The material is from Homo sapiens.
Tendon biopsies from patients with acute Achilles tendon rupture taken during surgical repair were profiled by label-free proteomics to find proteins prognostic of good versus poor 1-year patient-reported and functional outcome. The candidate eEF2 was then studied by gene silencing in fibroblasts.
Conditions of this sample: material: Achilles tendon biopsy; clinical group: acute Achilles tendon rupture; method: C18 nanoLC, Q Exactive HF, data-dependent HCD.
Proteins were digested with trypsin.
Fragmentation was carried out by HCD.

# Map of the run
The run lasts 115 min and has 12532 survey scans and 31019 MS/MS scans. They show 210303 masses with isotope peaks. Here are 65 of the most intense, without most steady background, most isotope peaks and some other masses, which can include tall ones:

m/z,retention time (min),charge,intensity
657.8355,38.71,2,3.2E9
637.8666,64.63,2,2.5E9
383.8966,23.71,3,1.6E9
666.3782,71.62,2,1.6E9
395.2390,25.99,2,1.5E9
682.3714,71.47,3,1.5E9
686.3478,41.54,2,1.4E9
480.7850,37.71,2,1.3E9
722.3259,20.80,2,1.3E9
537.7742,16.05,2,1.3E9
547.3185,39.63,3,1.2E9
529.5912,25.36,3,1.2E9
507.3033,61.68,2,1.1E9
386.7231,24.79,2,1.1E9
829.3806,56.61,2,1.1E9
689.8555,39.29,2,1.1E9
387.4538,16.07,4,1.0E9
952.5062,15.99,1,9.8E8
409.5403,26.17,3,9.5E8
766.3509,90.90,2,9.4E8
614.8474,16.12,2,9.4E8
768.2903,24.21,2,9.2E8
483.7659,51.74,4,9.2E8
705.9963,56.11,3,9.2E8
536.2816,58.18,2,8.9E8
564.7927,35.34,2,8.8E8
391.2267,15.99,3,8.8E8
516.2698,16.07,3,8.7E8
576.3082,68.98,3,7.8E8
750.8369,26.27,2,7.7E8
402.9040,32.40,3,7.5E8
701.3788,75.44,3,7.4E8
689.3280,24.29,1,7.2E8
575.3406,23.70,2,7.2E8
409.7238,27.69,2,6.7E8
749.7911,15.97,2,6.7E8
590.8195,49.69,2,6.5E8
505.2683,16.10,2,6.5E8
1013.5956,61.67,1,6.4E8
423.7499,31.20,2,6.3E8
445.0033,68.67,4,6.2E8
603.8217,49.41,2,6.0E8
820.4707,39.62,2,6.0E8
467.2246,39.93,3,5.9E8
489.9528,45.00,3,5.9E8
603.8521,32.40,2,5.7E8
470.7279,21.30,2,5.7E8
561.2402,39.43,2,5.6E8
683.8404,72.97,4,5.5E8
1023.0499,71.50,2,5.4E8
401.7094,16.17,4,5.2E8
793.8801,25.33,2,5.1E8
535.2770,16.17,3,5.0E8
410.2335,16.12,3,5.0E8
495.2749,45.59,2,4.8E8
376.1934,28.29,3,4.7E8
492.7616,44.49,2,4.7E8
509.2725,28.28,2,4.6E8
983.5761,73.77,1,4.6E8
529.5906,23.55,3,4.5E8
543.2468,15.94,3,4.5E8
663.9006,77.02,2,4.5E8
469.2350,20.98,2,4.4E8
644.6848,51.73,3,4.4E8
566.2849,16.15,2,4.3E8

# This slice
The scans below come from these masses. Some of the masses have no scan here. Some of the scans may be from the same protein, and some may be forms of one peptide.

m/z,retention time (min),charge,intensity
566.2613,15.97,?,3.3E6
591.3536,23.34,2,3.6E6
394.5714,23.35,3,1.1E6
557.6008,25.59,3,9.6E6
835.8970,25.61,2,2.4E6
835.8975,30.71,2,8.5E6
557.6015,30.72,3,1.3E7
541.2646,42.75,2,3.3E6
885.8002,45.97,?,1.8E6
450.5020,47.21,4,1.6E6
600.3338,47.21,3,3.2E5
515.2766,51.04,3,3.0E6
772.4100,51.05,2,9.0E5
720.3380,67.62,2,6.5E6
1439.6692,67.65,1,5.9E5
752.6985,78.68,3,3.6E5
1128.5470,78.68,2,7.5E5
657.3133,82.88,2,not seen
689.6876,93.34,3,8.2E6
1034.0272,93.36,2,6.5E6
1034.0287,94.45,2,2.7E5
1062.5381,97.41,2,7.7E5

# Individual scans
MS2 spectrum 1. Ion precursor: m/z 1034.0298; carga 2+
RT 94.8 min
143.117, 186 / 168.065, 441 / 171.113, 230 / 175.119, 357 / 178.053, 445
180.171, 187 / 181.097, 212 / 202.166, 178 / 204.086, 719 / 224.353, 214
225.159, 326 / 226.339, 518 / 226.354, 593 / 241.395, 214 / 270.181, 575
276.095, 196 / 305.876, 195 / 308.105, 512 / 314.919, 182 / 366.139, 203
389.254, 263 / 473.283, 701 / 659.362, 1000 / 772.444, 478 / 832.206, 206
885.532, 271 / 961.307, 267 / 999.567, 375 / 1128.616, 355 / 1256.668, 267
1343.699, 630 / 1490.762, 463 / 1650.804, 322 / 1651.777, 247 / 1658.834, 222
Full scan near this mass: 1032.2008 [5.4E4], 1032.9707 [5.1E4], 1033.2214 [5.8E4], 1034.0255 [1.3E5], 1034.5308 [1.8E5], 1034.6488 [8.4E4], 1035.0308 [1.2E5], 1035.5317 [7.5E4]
Top candidate: LGVFC(cam)FSQENIIWANLR
Probability: 0.99
Fragment matches:
143.117, 186 (a2) / 168.065, 441 (none) / 171.113, 230 (b2) / 175.119, 357 (y1) / 178.053, 445 (none)
180.171, 187 (none) / 181.097, 212 (none) / 202.166, 178 (none) / 204.086, 719 (none) / 224.353, 214 (none)
225.159, 326 (none) / 226.339, 518 (none) / 226.354, 593 (none) / 241.395, 214 (none) / 270.181, 575 (b3)
276.095, 196 (none) / 305.876, 195 (none) / 308.105, 512 (internal FC(cam)) / 314.919, 182 (none) / 366.139, 203 (none)
389.254, 263 (none) / 473.283, 701 (y4) / 659.362, 1000 (y5) / 772.444, 478 (y6) / 832.206, 206 (none)
885.532, 271 (y7) / 961.307, 267 (none) / 999.567, 375 (y8) / 1128.616, 355 (y9) / 1256.668, 267 (y10)
1343.699, 630 (y11) / 1490.762, 463 (y12) / 1650.804, 322 (y13) / 1651.777, 247 (none) / 1658.834, 222 (none)

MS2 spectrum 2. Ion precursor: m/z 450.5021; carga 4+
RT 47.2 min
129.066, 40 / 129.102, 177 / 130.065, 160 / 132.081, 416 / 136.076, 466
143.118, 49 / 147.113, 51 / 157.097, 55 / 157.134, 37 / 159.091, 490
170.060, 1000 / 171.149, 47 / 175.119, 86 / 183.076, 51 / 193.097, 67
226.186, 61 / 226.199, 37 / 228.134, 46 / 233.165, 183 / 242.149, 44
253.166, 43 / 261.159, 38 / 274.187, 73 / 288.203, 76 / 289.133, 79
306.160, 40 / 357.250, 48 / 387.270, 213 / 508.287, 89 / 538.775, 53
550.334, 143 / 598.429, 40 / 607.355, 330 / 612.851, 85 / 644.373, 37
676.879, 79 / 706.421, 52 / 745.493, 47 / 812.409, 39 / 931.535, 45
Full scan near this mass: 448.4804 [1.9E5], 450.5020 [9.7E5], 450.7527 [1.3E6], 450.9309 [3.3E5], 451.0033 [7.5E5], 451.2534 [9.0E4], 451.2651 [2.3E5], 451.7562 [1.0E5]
Top candidate: WFLQHRPQVGYIRV
Probability: 0.99
Fragment matches:
129.066, 40 (none) / 129.102, 177 (none) / 130.065, 160 (none) / 132.081, 416 (none) / 136.076, 466 (immonium Y)
143.118, 49 (none) / 147.113, 51 (none) / 157.097, 55 (none) / 157.134, 37 (none) / 159.091, 490 (immonium W)
170.060, 1000 (none) / 171.149, 47 (none) / 175.119, 86 (none) / 183.076, 51 (none) / 193.097, 67 (none)
226.186, 61 (none) / 226.199, 37 (none) / 228.134, 46 (none) / 233.165, 183 (none) / 242.149, 44 (none)
253.166, 43 (none) / 261.159, 38 (none) / 274.187, 73 (y2) / 288.203, 76 (none) / 289.133, 79 (none)
306.160, 40 (a2) / 357.250, 48 (none) / 387.270, 213 (y3) / 508.287, 89 (none) / 538.775, 53 (b8-NH3^2)
550.334, 143 (y4) / 598.429, 40 (none) / 607.355, 330 (y5) / 612.851, 85 (y10^2) / 644.373, 37 (none)
676.879, 79 (y11^2) / 706.421, 52 (y6) / 745.493, 47 (none) / 812.409, 39 (none) / 931.535, 45 (y8)

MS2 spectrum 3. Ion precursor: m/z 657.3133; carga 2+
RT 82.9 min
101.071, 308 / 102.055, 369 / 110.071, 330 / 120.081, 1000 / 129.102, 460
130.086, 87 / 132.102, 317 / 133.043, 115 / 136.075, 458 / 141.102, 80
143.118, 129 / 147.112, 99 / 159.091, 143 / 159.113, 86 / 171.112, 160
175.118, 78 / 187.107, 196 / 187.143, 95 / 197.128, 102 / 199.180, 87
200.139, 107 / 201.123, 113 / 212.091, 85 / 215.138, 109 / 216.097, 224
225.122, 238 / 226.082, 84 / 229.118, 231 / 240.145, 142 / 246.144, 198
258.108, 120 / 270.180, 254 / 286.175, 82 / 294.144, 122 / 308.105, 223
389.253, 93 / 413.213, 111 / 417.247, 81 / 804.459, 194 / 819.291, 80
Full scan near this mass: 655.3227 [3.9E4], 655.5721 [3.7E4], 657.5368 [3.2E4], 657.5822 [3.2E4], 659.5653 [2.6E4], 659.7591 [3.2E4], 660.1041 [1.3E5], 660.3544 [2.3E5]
Relative to scan 1, this peptide measures about 753.43 Da lighter. The peaks in common include that scan's b2 and b3. Shifted by that mass: scan 1's y7 to 132.102 (y1 here).
Top candidate: LGVFC(cam)FSQENI
Probability: 0.99
Fragment matches:
101.071, 308 (immonium Q) / 102.055, 369 (immonium E) / 110.071, 330 (none) / 120.081, 1000 (immonium F) / 129.102, 460 (none)
130.086, 87 (none) / 132.102, 317 (y1) / 133.043, 115 (immonium C(cam)) / 136.075, 458 (none) / 141.102, 80 (none)
143.118, 129 (a2) / 147.112, 99 (none) / 159.091, 143 (none) / 159.113, 86 (none) / 171.112, 160 (b2)
175.118, 78 (none) / 187.107, 196 (none) / 187.143, 95 (none) / 197.128, 102 (none) / 199.180, 87 (none)
200.139, 107 (none) / 201.123, 113 (none) / 212.091, 85 (none) / 215.138, 109 (none) / 216.097, 224 (none)
225.122, 238 (none) / 226.082, 84 (none) / 229.118, 231 (y2-NH3) / 240.145, 142 (none) / 246.144, 198 (y2)
258.108, 120 (none) / 270.180, 254 (b3) / 286.175, 82 (none) / 294.144, 122 (none) / 308.105, 223 (none)
389.253, 93 (a4) / 413.213, 111 (none) / 417.247, 81 (b4) / 804.459, 194 (none) / 819.291, 80 (none)

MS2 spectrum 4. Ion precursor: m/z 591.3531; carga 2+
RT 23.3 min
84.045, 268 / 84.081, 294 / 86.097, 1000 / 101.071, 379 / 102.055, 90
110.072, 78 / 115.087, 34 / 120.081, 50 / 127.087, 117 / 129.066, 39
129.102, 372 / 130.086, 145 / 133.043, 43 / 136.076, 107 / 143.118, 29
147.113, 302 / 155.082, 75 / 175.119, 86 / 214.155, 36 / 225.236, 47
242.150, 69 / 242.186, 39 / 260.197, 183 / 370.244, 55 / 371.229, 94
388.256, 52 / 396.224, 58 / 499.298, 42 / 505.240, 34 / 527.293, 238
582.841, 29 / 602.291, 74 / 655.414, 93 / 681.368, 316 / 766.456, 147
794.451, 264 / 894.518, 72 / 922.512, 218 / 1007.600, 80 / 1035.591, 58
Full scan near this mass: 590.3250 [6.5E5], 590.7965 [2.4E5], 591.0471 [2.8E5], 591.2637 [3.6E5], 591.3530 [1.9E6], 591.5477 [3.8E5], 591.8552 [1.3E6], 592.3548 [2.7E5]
Top candidate: RAVAEPGIQLK
Probability: 0.99
Fragment matches:
84.045, 268 (immonium E-H2O) / 84.081, 294 (immonium K-NH3) / 86.097, 1000 (immonium L/I) / 101.071, 379 (immonium Q) / 102.055, 90 (immonium E)
110.072, 78 (none) / 115.087, 34 (none) / 120.081, 50 (none) / 127.087, 117 (internal PG-CO) / 129.066, 39 (none)
129.102, 372 (y1-H2O) / 130.086, 145 (y1-NH3) / 133.043, 43 (none) / 136.076, 107 (none) / 143.118, 29 (none)
147.113, 302 (y1) / 155.082, 75 (internal PG) / 175.119, 86 (none) / 214.155, 36 (internal IQ-CO) / 225.236, 47 (none)
242.150, 69 (internal IQ) / 242.186, 39 (y2-H2O) / 260.197, 183 (y2) / 370.244, 55 (y3-H2O) / 371.229, 94 (y3-NH3)
388.256, 52 (y3) / 396.224, 58 (internal PGIQ) / 499.298, 42 (a5) / 505.240, 34 (none) / 527.293, 238 (b5)
582.841, 29 (precursor-NH3^2) / 602.291, 74 (none) / 655.414, 93 (y6) / 681.368, 316 (b7) / 766.456, 147 (a8)
794.451, 264 (b8) / 894.518, 72 (a9) / 922.512, 218 (b9) / 1007.600, 80 (a10) / 1035.591, 58 (b10)

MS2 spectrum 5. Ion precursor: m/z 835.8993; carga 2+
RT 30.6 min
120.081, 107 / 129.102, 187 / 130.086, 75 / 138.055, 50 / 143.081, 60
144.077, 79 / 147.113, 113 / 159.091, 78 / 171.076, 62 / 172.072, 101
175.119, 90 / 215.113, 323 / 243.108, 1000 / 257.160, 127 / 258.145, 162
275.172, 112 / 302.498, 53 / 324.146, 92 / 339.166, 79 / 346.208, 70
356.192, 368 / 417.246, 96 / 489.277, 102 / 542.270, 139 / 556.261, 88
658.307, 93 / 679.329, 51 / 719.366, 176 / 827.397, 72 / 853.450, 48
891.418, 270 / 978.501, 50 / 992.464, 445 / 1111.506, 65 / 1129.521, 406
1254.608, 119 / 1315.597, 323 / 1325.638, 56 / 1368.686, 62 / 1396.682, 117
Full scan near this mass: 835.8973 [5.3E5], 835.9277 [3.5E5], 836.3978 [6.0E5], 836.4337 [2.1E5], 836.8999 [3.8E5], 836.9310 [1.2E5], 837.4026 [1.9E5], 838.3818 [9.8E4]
Top candidate: (cam)-NALWHTGDTESQVR
Probability: 0.90
Fragment matches:
120.081, 107 (none) / 129.102, 187 (none) / 130.086, 75 (none) / 138.055, 50 (none) / 143.081, 60 (none)
144.077, 79 (a1) / 147.113, 113 (none) / 159.091, 78 (immonium W) / 171.076, 62 (none) / 172.072, 101 (b1)
175.119, 90 (y1) / 215.113, 323 (a2) / 243.108, 1000 (b2) / 257.160, 127 (y2-NH3) / 258.145, 162 (none)
275.172, 112 (none) / 302.498, 53 (none) / 324.146, 92 (internal WH) / 339.166, 79 (b3-NH3) / 346.208, 70 (none)
356.192, 368 (b3) / 417.246, 96 (none) / 489.277, 102 (y4) / 542.270, 139 (b4) / 556.261, 88 (y10-H2O^2)
658.307, 93 (y11^2) / 679.329, 51 (b5) / 719.366, 176 (y6) / 827.397, 72 (none) / 853.450, 48 (none)
891.418, 270 (y8) / 978.501, 50 (none) / 992.464, 445 (y9) / 1111.506, 65 (y10-H2O) / 1129.521, 406 (y10)
1254.608, 119 (none) / 1315.597, 323 (y11) / 1325.638, 56 (none) / 1368.686, 62 (none) / 1396.682, 117 (none)

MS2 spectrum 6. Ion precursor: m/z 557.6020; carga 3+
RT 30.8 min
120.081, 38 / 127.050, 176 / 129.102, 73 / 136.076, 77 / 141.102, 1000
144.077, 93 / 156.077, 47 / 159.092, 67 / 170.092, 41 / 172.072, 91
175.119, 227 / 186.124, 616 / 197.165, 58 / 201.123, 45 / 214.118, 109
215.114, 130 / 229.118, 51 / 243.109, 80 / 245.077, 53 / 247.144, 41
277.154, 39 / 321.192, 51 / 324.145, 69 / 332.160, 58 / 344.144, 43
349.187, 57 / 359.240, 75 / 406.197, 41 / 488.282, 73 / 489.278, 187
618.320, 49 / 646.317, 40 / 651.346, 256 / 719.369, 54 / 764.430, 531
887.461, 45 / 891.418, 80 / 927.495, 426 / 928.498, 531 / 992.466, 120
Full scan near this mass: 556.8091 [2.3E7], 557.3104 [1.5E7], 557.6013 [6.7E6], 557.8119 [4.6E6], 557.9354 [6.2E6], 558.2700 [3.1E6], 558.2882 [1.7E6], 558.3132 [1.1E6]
Same neutral mass as scan 5, at another charge and at about the same time. Recurring here: that scan's b1, b2, y1, y4, y6, y8 and y9.
Top candidate: (cam)-NALWHTGDTESQVR
Probability: 0.85
Fragment matches:
120.081, 38 (none) / 127.050, 176 (none) / 129.102, 73 (none) / 136.076, 77 (none) / 141.102, 1000 (none)
144.077, 93 (a1) / 156.077, 47 (none) / 159.092, 67 (immonium W) / 170.092, 41 (none) / 172.072, 91 (b1)
175.119, 227 (y1) / 186.124, 616 (none) / 197.165, 58 (none) / 201.123, 45 (none) / 214.118, 109 (none)
215.114, 130 (a2) / 229.118, 51 (none) / 243.109, 80 (b2) / 245.077, 53 (none) / 247.144, 41 (none)
277.154, 39 (none) / 321.192, 51 (none) / 324.145, 69 (none) / 332.160, 58 (none) / 344.144, 43 (none)
349.187, 57 (none) / 359.240, 75 (none) / 406.197, 41 (none) / 488.282, 73 (none) / 489.278, 187 (y4)
618.320, 49 (y5) / 646.317, 40 (none) / 651.346, 256 (none) / 719.369, 54 (y6) / 764.430, 531 (none)
887.461, 45 (none) / 891.418, 80 (y8) / 927.495, 426 (none) / 928.498, 531 (none) / 992.466, 120 (y9)

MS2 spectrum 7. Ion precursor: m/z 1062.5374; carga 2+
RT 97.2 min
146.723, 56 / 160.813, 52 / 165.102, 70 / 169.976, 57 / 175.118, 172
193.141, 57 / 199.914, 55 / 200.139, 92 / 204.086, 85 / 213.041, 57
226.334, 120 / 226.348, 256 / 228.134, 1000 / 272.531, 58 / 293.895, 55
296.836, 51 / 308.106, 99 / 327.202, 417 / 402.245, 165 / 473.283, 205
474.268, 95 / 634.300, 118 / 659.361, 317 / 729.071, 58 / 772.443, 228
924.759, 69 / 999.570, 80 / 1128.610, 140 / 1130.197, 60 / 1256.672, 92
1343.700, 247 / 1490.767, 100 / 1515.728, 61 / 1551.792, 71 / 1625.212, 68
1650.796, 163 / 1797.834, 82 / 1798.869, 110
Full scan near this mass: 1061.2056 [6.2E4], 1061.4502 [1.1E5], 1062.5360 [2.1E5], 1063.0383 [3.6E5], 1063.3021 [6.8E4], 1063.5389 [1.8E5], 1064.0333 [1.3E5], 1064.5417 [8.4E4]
Compared with scan 1, this peptide measures about 57.02 Da heavier. Recurring here: that scan's y5, y6, y8, y9, y10, y11, y12 and y13. Shifted by that mass: that scan's b2 to 228.134, b3 to 327.202.
Top candidate: (cam)-LGVFC(cam)FSQENIIWANLR
Probability: 0.75
Fragment matches:
146.723, 56 (none) / 160.813, 52 (none) / 165.102, 70 (none) / 169.976, 57 (none) / 175.118, 172 (y1)
193.141, 57 (none) / 199.914, 55 (none) / 200.139, 92 (a2) / 204.086, 85 (none) / 213.041, 57 (none)
226.334, 120 (none) / 226.348, 256 (none) / 228.134, 1000 (b2) / 272.531, 58 (none) / 293.895, 55 (none)
296.836, 51 (none) / 308.106, 99 (internal FC(cam)) / 327.202, 417 (b3) / 402.245, 165 (y3) / 473.283, 205 (y4)
474.268, 95 (b4) / 634.300, 118 (b5) / 659.361, 317 (y5) / 729.071, 58 (none) / 772.443, 228 (y6)
924.759, 69 (none) / 999.570, 80 (y8) / 1128.610, 140 (y9) / 1130.197, 60 (none) / 1256.672, 92 (y10)
1343.700, 247 (y11) / 1490.767, 100 (y12) / 1515.728, 61 (none) / 1551.792, 71 (none) / 1625.212, 68 (none)
1650.796, 163 (y13) / 1797.834, 82 (none) / 1798.869, 110 (none)

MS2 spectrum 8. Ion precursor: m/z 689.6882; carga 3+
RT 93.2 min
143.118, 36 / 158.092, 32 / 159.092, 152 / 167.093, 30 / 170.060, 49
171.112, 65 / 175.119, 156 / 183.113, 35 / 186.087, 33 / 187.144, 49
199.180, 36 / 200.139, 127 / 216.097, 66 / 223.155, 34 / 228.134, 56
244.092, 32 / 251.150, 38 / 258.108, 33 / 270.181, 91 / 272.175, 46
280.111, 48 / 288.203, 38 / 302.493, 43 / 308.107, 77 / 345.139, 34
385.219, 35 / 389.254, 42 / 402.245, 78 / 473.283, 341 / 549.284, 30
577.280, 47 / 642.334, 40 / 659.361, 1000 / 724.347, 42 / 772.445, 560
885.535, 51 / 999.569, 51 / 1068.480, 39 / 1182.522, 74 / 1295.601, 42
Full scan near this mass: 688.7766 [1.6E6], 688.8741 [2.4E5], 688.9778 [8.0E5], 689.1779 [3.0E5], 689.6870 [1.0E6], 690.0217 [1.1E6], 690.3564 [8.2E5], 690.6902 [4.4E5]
The same neutral mass as scan 1, at another charge, but 2 min earlier. Recurring here: that scan's b2, b3, y1, y4, y5, y6, y7 and y8.
Top candidate: LGVFC(cam)FSQENIIWANLR
Probability: 0.99
Fragment matches:
143.118, 36 (a2) / 158.092, 32 (y1-NH3) / 159.092, 152 (immonium W) / 167.093, 30 (none) / 170.060, 49 (none)
171.112, 65 (b2) / 175.119, 156 (y1) / 183.113, 35 (none) / 186.087, 33 (internal AN) / 187.144, 49 (none)
199.180, 36 (none) / 200.139, 127 (internal NI-CO) / 216.097, 66 (internal SQ) / 223.155, 34 (none) / 228.134, 56 (internal NI)
244.092, 32 (internal EN) / 251.150, 38 (none) / 258.108, 33 (internal QE) / 270.181, 91 (b3) / 272.175, 46 (none)
280.111, 48 (internal FC(cam)-CO) / 288.203, 38 (y2) / 302.493, 43 (none) / 308.107, 77 (internal FC(cam)) / 345.139, 34 (internal SQE)
385.219, 35 (y3-NH3) / 389.254, 42 (none) / 402.245, 78 (y3) / 473.283, 341 (y4) / 549.284, 30 (a5)
577.280, 47 (b5) / 642.334, 40 (y5-NH3) / 659.361, 1000 (y5) / 724.347, 42 (b6) / 772.445, 560 (y6)
885.535, 51 (y7) / 999.569, 51 (y8) / 1068.480, 39 (b9) / 1182.522, 74 (b10) / 1295.601, 42 (b11)

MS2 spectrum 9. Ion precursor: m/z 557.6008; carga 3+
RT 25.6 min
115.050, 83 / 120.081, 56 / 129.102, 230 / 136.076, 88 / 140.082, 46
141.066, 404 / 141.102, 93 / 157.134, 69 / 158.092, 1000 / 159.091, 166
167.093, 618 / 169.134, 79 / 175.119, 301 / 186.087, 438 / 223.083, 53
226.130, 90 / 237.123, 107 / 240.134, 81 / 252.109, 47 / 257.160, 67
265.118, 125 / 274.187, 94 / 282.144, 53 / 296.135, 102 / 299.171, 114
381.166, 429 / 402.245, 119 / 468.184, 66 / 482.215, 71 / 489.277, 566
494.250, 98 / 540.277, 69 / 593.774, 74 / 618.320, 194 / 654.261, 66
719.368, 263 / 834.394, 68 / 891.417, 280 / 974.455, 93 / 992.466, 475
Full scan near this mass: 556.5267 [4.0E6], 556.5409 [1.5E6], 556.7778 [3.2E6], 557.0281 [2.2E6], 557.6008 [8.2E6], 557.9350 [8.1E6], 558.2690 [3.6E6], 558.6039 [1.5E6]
The same neutral mass as scan 5, at another charge, but 5 min earlier. A modification may sit on another residue here, which would move the fragments between the two sites. Shared peaks include scan 5's y1, y4, y6, y8 and y9.
Top candidate: NALWH(cam)TGDTESQVR
Probability: 0.90
Fragment matches:
115.050, 83 (none) / 120.081, 56 (none) / 129.102, 230 (none) / 136.076, 88 (none) / 140.082, 46 (none)
141.066, 404 (none) / 141.102, 93 (none) / 157.134, 69 (none) / 158.092, 1000 (a2) / 159.091, 166 (immonium W)
167.093, 618 (none) / 169.134, 79 (none) / 175.119, 301 (y1) / 186.087, 438 (b2) / 223.083, 53 (none)
226.130, 90 (none) / 237.123, 107 (none) / 240.134, 81 (none) / 252.109, 47 (none) / 257.160, 67 (y2-NH3)
265.118, 125 (none) / 274.187, 94 (y2) / 282.144, 53 (b3-NH3) / 296.135, 102 (internal H(cam)T) / 299.171, 114 (b3)
381.166, 429 (internal WH(cam)) / 402.245, 119 (y3) / 468.184, 66 (internal H(cam)TGD) / 482.215, 71 (internal WH(cam)T) / 489.277, 566 (y4)
494.250, 98 (internal LWH(cam)) / 540.277, 69 (none) / 593.774, 74 (y10^2) / 618.320, 194 (y5) / 654.261, 66 (none)
719.368, 263 (y6) / 834.394, 68 (y7) / 891.417, 280 (y8) / 974.455, 93 (y9-H2O) / 992.466, 475 (y9)

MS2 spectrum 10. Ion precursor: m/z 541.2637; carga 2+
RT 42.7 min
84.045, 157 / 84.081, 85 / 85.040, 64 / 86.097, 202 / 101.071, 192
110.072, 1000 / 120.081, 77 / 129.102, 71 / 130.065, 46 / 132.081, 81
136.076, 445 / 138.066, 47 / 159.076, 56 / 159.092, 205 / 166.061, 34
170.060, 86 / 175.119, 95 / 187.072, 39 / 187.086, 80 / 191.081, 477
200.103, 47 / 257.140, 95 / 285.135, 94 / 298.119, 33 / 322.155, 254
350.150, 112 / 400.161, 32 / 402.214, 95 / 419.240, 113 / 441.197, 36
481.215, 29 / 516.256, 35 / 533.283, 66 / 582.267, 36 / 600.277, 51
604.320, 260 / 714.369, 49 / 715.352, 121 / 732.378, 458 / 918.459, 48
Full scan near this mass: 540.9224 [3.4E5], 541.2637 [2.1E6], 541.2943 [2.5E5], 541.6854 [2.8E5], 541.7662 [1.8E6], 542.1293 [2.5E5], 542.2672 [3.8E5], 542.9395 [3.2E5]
Top candidate: YWQANPFR
Probability: 0.99
Fragment matches:
84.045, 157 (immonium Q-NH3) / 84.081, 85 (none) / 85.040, 64 (none) / 86.097, 202 (none) / 101.071, 192 (immonium Q)
110.072, 1000 (none) / 120.081, 77 (immonium F) / 129.102, 71 (none) / 130.065, 46 (none) / 132.081, 81 (none)
136.076, 445 (immonium Y) / 138.066, 47 (none) / 159.076, 56 (none) / 159.092, 205 (immonium W) / 166.061, 34 (none)
170.060, 86 (none) / 175.119, 95 (y1) / 187.072, 39 (none) / 187.086, 80 (none) / 191.081, 477 (none)
200.103, 47 (internal QA) / 257.140, 95 (none) / 285.135, 94 (none) / 298.119, 33 (none) / 322.155, 254 (a2)
350.150, 112 (b2) / 400.161, 32 (none) / 402.214, 95 (y3-NH3) / 419.240, 113 (y3) / 441.197, 36 (none)
481.215, 29 (none) / 516.256, 35 (y4-NH3) / 533.283, 66 (y4) / 582.267, 36 (none) / 600.277, 51 (none)
604.320, 260 (y5) / 714.369, 49 (none) / 715.352, 121 (y6-NH3) / 732.378, 458 (y6) / 918.459, 48 (y7)

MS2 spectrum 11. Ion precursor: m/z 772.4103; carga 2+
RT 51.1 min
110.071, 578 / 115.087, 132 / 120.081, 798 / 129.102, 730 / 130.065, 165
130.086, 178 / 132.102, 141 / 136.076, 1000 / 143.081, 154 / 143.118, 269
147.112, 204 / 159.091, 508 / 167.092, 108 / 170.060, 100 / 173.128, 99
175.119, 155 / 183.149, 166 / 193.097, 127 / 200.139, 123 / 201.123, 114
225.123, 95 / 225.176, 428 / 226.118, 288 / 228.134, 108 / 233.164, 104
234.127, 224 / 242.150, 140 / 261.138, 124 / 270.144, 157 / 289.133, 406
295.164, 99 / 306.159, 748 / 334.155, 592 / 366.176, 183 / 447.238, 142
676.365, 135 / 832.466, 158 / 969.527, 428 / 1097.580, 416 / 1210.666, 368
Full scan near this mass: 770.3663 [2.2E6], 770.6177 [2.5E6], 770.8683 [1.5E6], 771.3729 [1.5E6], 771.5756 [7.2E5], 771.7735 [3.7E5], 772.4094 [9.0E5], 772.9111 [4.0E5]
Relative to scan 2, this peptide measures about 255.17 Da lighter. Shifted by that mass: that scan's y3 to 132.102 (y1 here), y4 to 295.164 (y2 here), y8 to 676.365 (y6 here).
Top candidate: WFLQHRPQVGYI
Probability: 0.99
Fragment matches:
110.071, 578 (immonium H) / 115.087, 132 (none) / 120.081, 798 (immonium F) / 129.102, 730 (none) / 130.065, 165 (none)
130.086, 178 (none) / 132.102, 141 (y1) / 136.076, 1000 (immonium Y) / 143.081, 154 (none) / 143.118, 269 (none)
147.112, 204 (none) / 159.091, 508 (immonium W) / 167.092, 108 (none) / 170.060, 100 (none) / 173.128, 99 (none)
175.119, 155 (none) / 183.149, 166 (none) / 193.097, 127 (none) / 200.139, 123 (internal QV-CO) / 201.123, 114 (none)
225.123, 95 (none) / 225.176, 428 (none) / 226.118, 288 (internal PQ) / 228.134, 108 (internal QV) / 233.164, 104 (none)
234.127, 224 (none) / 242.150, 140 (internal LQ) / 261.138, 124 (none) / 270.144, 157 (none) / 289.133, 406 (none)
295.164, 99 (y2) / 306.159, 748 (a2) / 334.155, 592 (b2) / 366.176, 183 (none) / 447.238, 142 (b3)
676.365, 135 (y6) / 832.466, 158 (y7) / 969.527, 428 (y8) / 1097.580, 416 (y9) / 1210.666, 368 (y10)

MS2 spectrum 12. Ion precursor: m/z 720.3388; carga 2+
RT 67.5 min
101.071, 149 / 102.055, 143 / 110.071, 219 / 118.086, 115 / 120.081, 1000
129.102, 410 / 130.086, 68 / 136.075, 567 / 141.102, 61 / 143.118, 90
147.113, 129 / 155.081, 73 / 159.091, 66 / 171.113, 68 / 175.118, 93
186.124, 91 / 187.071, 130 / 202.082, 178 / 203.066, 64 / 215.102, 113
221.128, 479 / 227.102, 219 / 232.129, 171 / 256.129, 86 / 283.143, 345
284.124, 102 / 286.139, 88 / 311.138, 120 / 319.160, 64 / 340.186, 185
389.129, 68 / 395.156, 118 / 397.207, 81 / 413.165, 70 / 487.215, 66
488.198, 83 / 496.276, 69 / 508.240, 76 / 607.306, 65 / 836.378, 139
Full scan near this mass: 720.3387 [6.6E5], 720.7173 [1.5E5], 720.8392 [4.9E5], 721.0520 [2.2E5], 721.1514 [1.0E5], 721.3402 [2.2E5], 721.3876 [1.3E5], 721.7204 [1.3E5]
Top candidate: FYEGPELVADSNV
Probability: 0.85
Fragment matches:
101.071, 149 (none) / 102.055, 143 (immonium E) / 110.071, 219 (none) / 118.086, 115 (y1) / 120.081, 1000 (immonium F)
129.102, 410 (none) / 130.086, 68 (none) / 136.075, 567 (immonium Y) / 141.102, 61 (none) / 143.118, 90 (internal VA-CO)
147.113, 129 (none) / 155.081, 73 (internal GP) / 159.091, 66 (none) / 171.113, 68 (internal VA) / 175.118, 93 (none)
186.124, 91 (none) / 187.071, 130 (internal EG) / 202.082, 178 (internal SN) / 203.066, 64 (internal DS) / 215.102, 113 (y2-NH3)
221.128, 479 (none) / 227.102, 219 (internal PE) / 232.129, 171 (y2) / 256.129, 86 (none) / 283.143, 345 (a2)
284.124, 102 (internal EGP) / 286.139, 88 (internal VAD) / 311.138, 120 (b2) / 319.160, 64 (y3) / 340.186, 185 (internal PEL)
389.129, 68 (none) / 395.156, 118 (none) / 397.207, 81 (internal GPEL) / 413.165, 70 (internal EGPE) / 487.215, 66 (y5-H2O)
488.198, 83 (y5-NH3) / 496.276, 69 (none) / 508.240, 76 (none) / 607.306, 65 (none) / 836.378, 139 (b7)

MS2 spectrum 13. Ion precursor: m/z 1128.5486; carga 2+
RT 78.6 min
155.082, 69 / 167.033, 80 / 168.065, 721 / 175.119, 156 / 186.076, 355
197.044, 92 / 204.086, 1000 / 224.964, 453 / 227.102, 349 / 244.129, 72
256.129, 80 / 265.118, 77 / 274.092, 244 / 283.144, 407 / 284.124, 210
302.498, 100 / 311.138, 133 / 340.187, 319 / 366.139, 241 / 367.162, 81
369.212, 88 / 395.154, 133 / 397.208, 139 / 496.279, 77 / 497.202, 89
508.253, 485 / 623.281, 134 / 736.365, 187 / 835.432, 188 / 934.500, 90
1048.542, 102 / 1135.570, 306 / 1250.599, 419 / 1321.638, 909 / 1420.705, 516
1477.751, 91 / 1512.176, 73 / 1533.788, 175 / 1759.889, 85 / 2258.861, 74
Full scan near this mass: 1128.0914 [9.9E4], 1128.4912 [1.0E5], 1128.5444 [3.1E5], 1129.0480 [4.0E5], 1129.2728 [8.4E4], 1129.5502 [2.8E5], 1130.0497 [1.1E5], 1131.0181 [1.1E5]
Relative to scan 12, this peptide measures about 816.42 Da heavier. The peaks in common include scan 12's b2. Shifted by that mass: scan 12's y1 to 934.500 (y8 here), y2 to 1048.542 (y9 here), y3 to 1135.570 (y10 here).
Top candidate: FYEGPELVADSNVVLDTTMR
Probability: 0.99
Fragment matches:
155.082, 69 (internal GP) / 167.033, 80 (none) / 168.065, 721 (none) / 175.119, 156 (y1) / 186.076, 355 (none)
197.044, 92 (none) / 204.086, 1000 (none) / 224.964, 453 (none) / 227.102, 349 (internal PE) / 244.129, 72 (none)
256.129, 80 (none) / 265.118, 77 (none) / 274.092, 244 (none) / 283.144, 407 (a2) / 284.124, 210 (internal EGP)
302.498, 100 (none) / 311.138, 133 (b2) / 340.187, 319 (internal PEL) / 366.139, 241 (none) / 367.162, 81 (none)
369.212, 88 (none) / 395.154, 133 (none) / 397.208, 139 (internal GPEL) / 496.279, 77 (none) / 497.202, 89 (b4)
508.253, 485 (y4) / 623.281, 134 (y5) / 736.365, 187 (y6) / 835.432, 188 (y7) / 934.500, 90 (y8)
1048.542, 102 (y9) / 1135.570, 306 (y10) / 1250.599, 419 (y11) / 1321.638, 909 (y12) / 1420.705, 516 (y13)
1477.751, 91 (none) / 1512.176, 73 (none) / 1533.788, 175 (y14) / 1759.889, 85 (y16) / 2258.861, 74 (none)

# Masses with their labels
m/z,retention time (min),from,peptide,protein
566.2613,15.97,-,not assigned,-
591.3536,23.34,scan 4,RAVAEPGIQLK,COMP (or a close relative)
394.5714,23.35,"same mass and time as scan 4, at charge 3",RAVAEPGIQLK,COMP (or a close relative)
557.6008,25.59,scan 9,NALWH(cam)TGDTESQVR,COMP
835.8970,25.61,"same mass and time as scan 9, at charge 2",NALWH(cam)TGDTESQVR,COMP
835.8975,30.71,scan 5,(cam)-NALWHTGDTESQVR,COMP
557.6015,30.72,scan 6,(cam)-NALWHTGDTESQVR,COMP
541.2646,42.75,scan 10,YWQANPFR,COMP
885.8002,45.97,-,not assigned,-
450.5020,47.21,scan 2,WFLQHRPQVGYIRV,COMP (or a close relative)
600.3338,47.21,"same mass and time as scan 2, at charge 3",WFLQHRPQVGYIRV,COMP (or a close relative)
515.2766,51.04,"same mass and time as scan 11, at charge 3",WFLQHRPQVGYI,COMP (or a close relative)
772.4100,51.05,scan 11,WFLQHRPQVGYI,COMP (or a close relative)
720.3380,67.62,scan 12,FYEGPELVADSNV,COMP
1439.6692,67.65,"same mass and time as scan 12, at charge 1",FYEGPELVADSNV,COMP
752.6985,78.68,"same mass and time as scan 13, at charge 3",FYEGPELVADSNVVLDTTMR,COMP
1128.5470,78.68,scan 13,FYEGPELVADSNVVLDTTMR,COMP
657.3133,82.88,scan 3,LGVFC(cam)FSQENI,COMP (or a close relative)
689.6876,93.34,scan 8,LGVFC(cam)FSQENIIWANLR,COMP
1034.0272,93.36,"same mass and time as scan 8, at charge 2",LGVFC(cam)FSQENIIWANLR,COMP
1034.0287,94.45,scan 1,LGVFC(cam)FSQENIIWANLR,COMP
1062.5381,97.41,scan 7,(cam)-LGVFC(cam)FSQENIIWANLR (uncertain),"COMP, if the peptide is right"

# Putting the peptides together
- Scans 1, 2, 3, 4, 5, 6, 8, 9, 10, 11, 12 and 13: 9 peptides of Cartilage oligomeric matrix protein (COMP, P49747). These scans cover residues 621-638, 652-665, 684-697, 699-718 and 722-738 of its 757 residues. 4 of the peptides could also come from a close relative. Scan 7 may belong here too.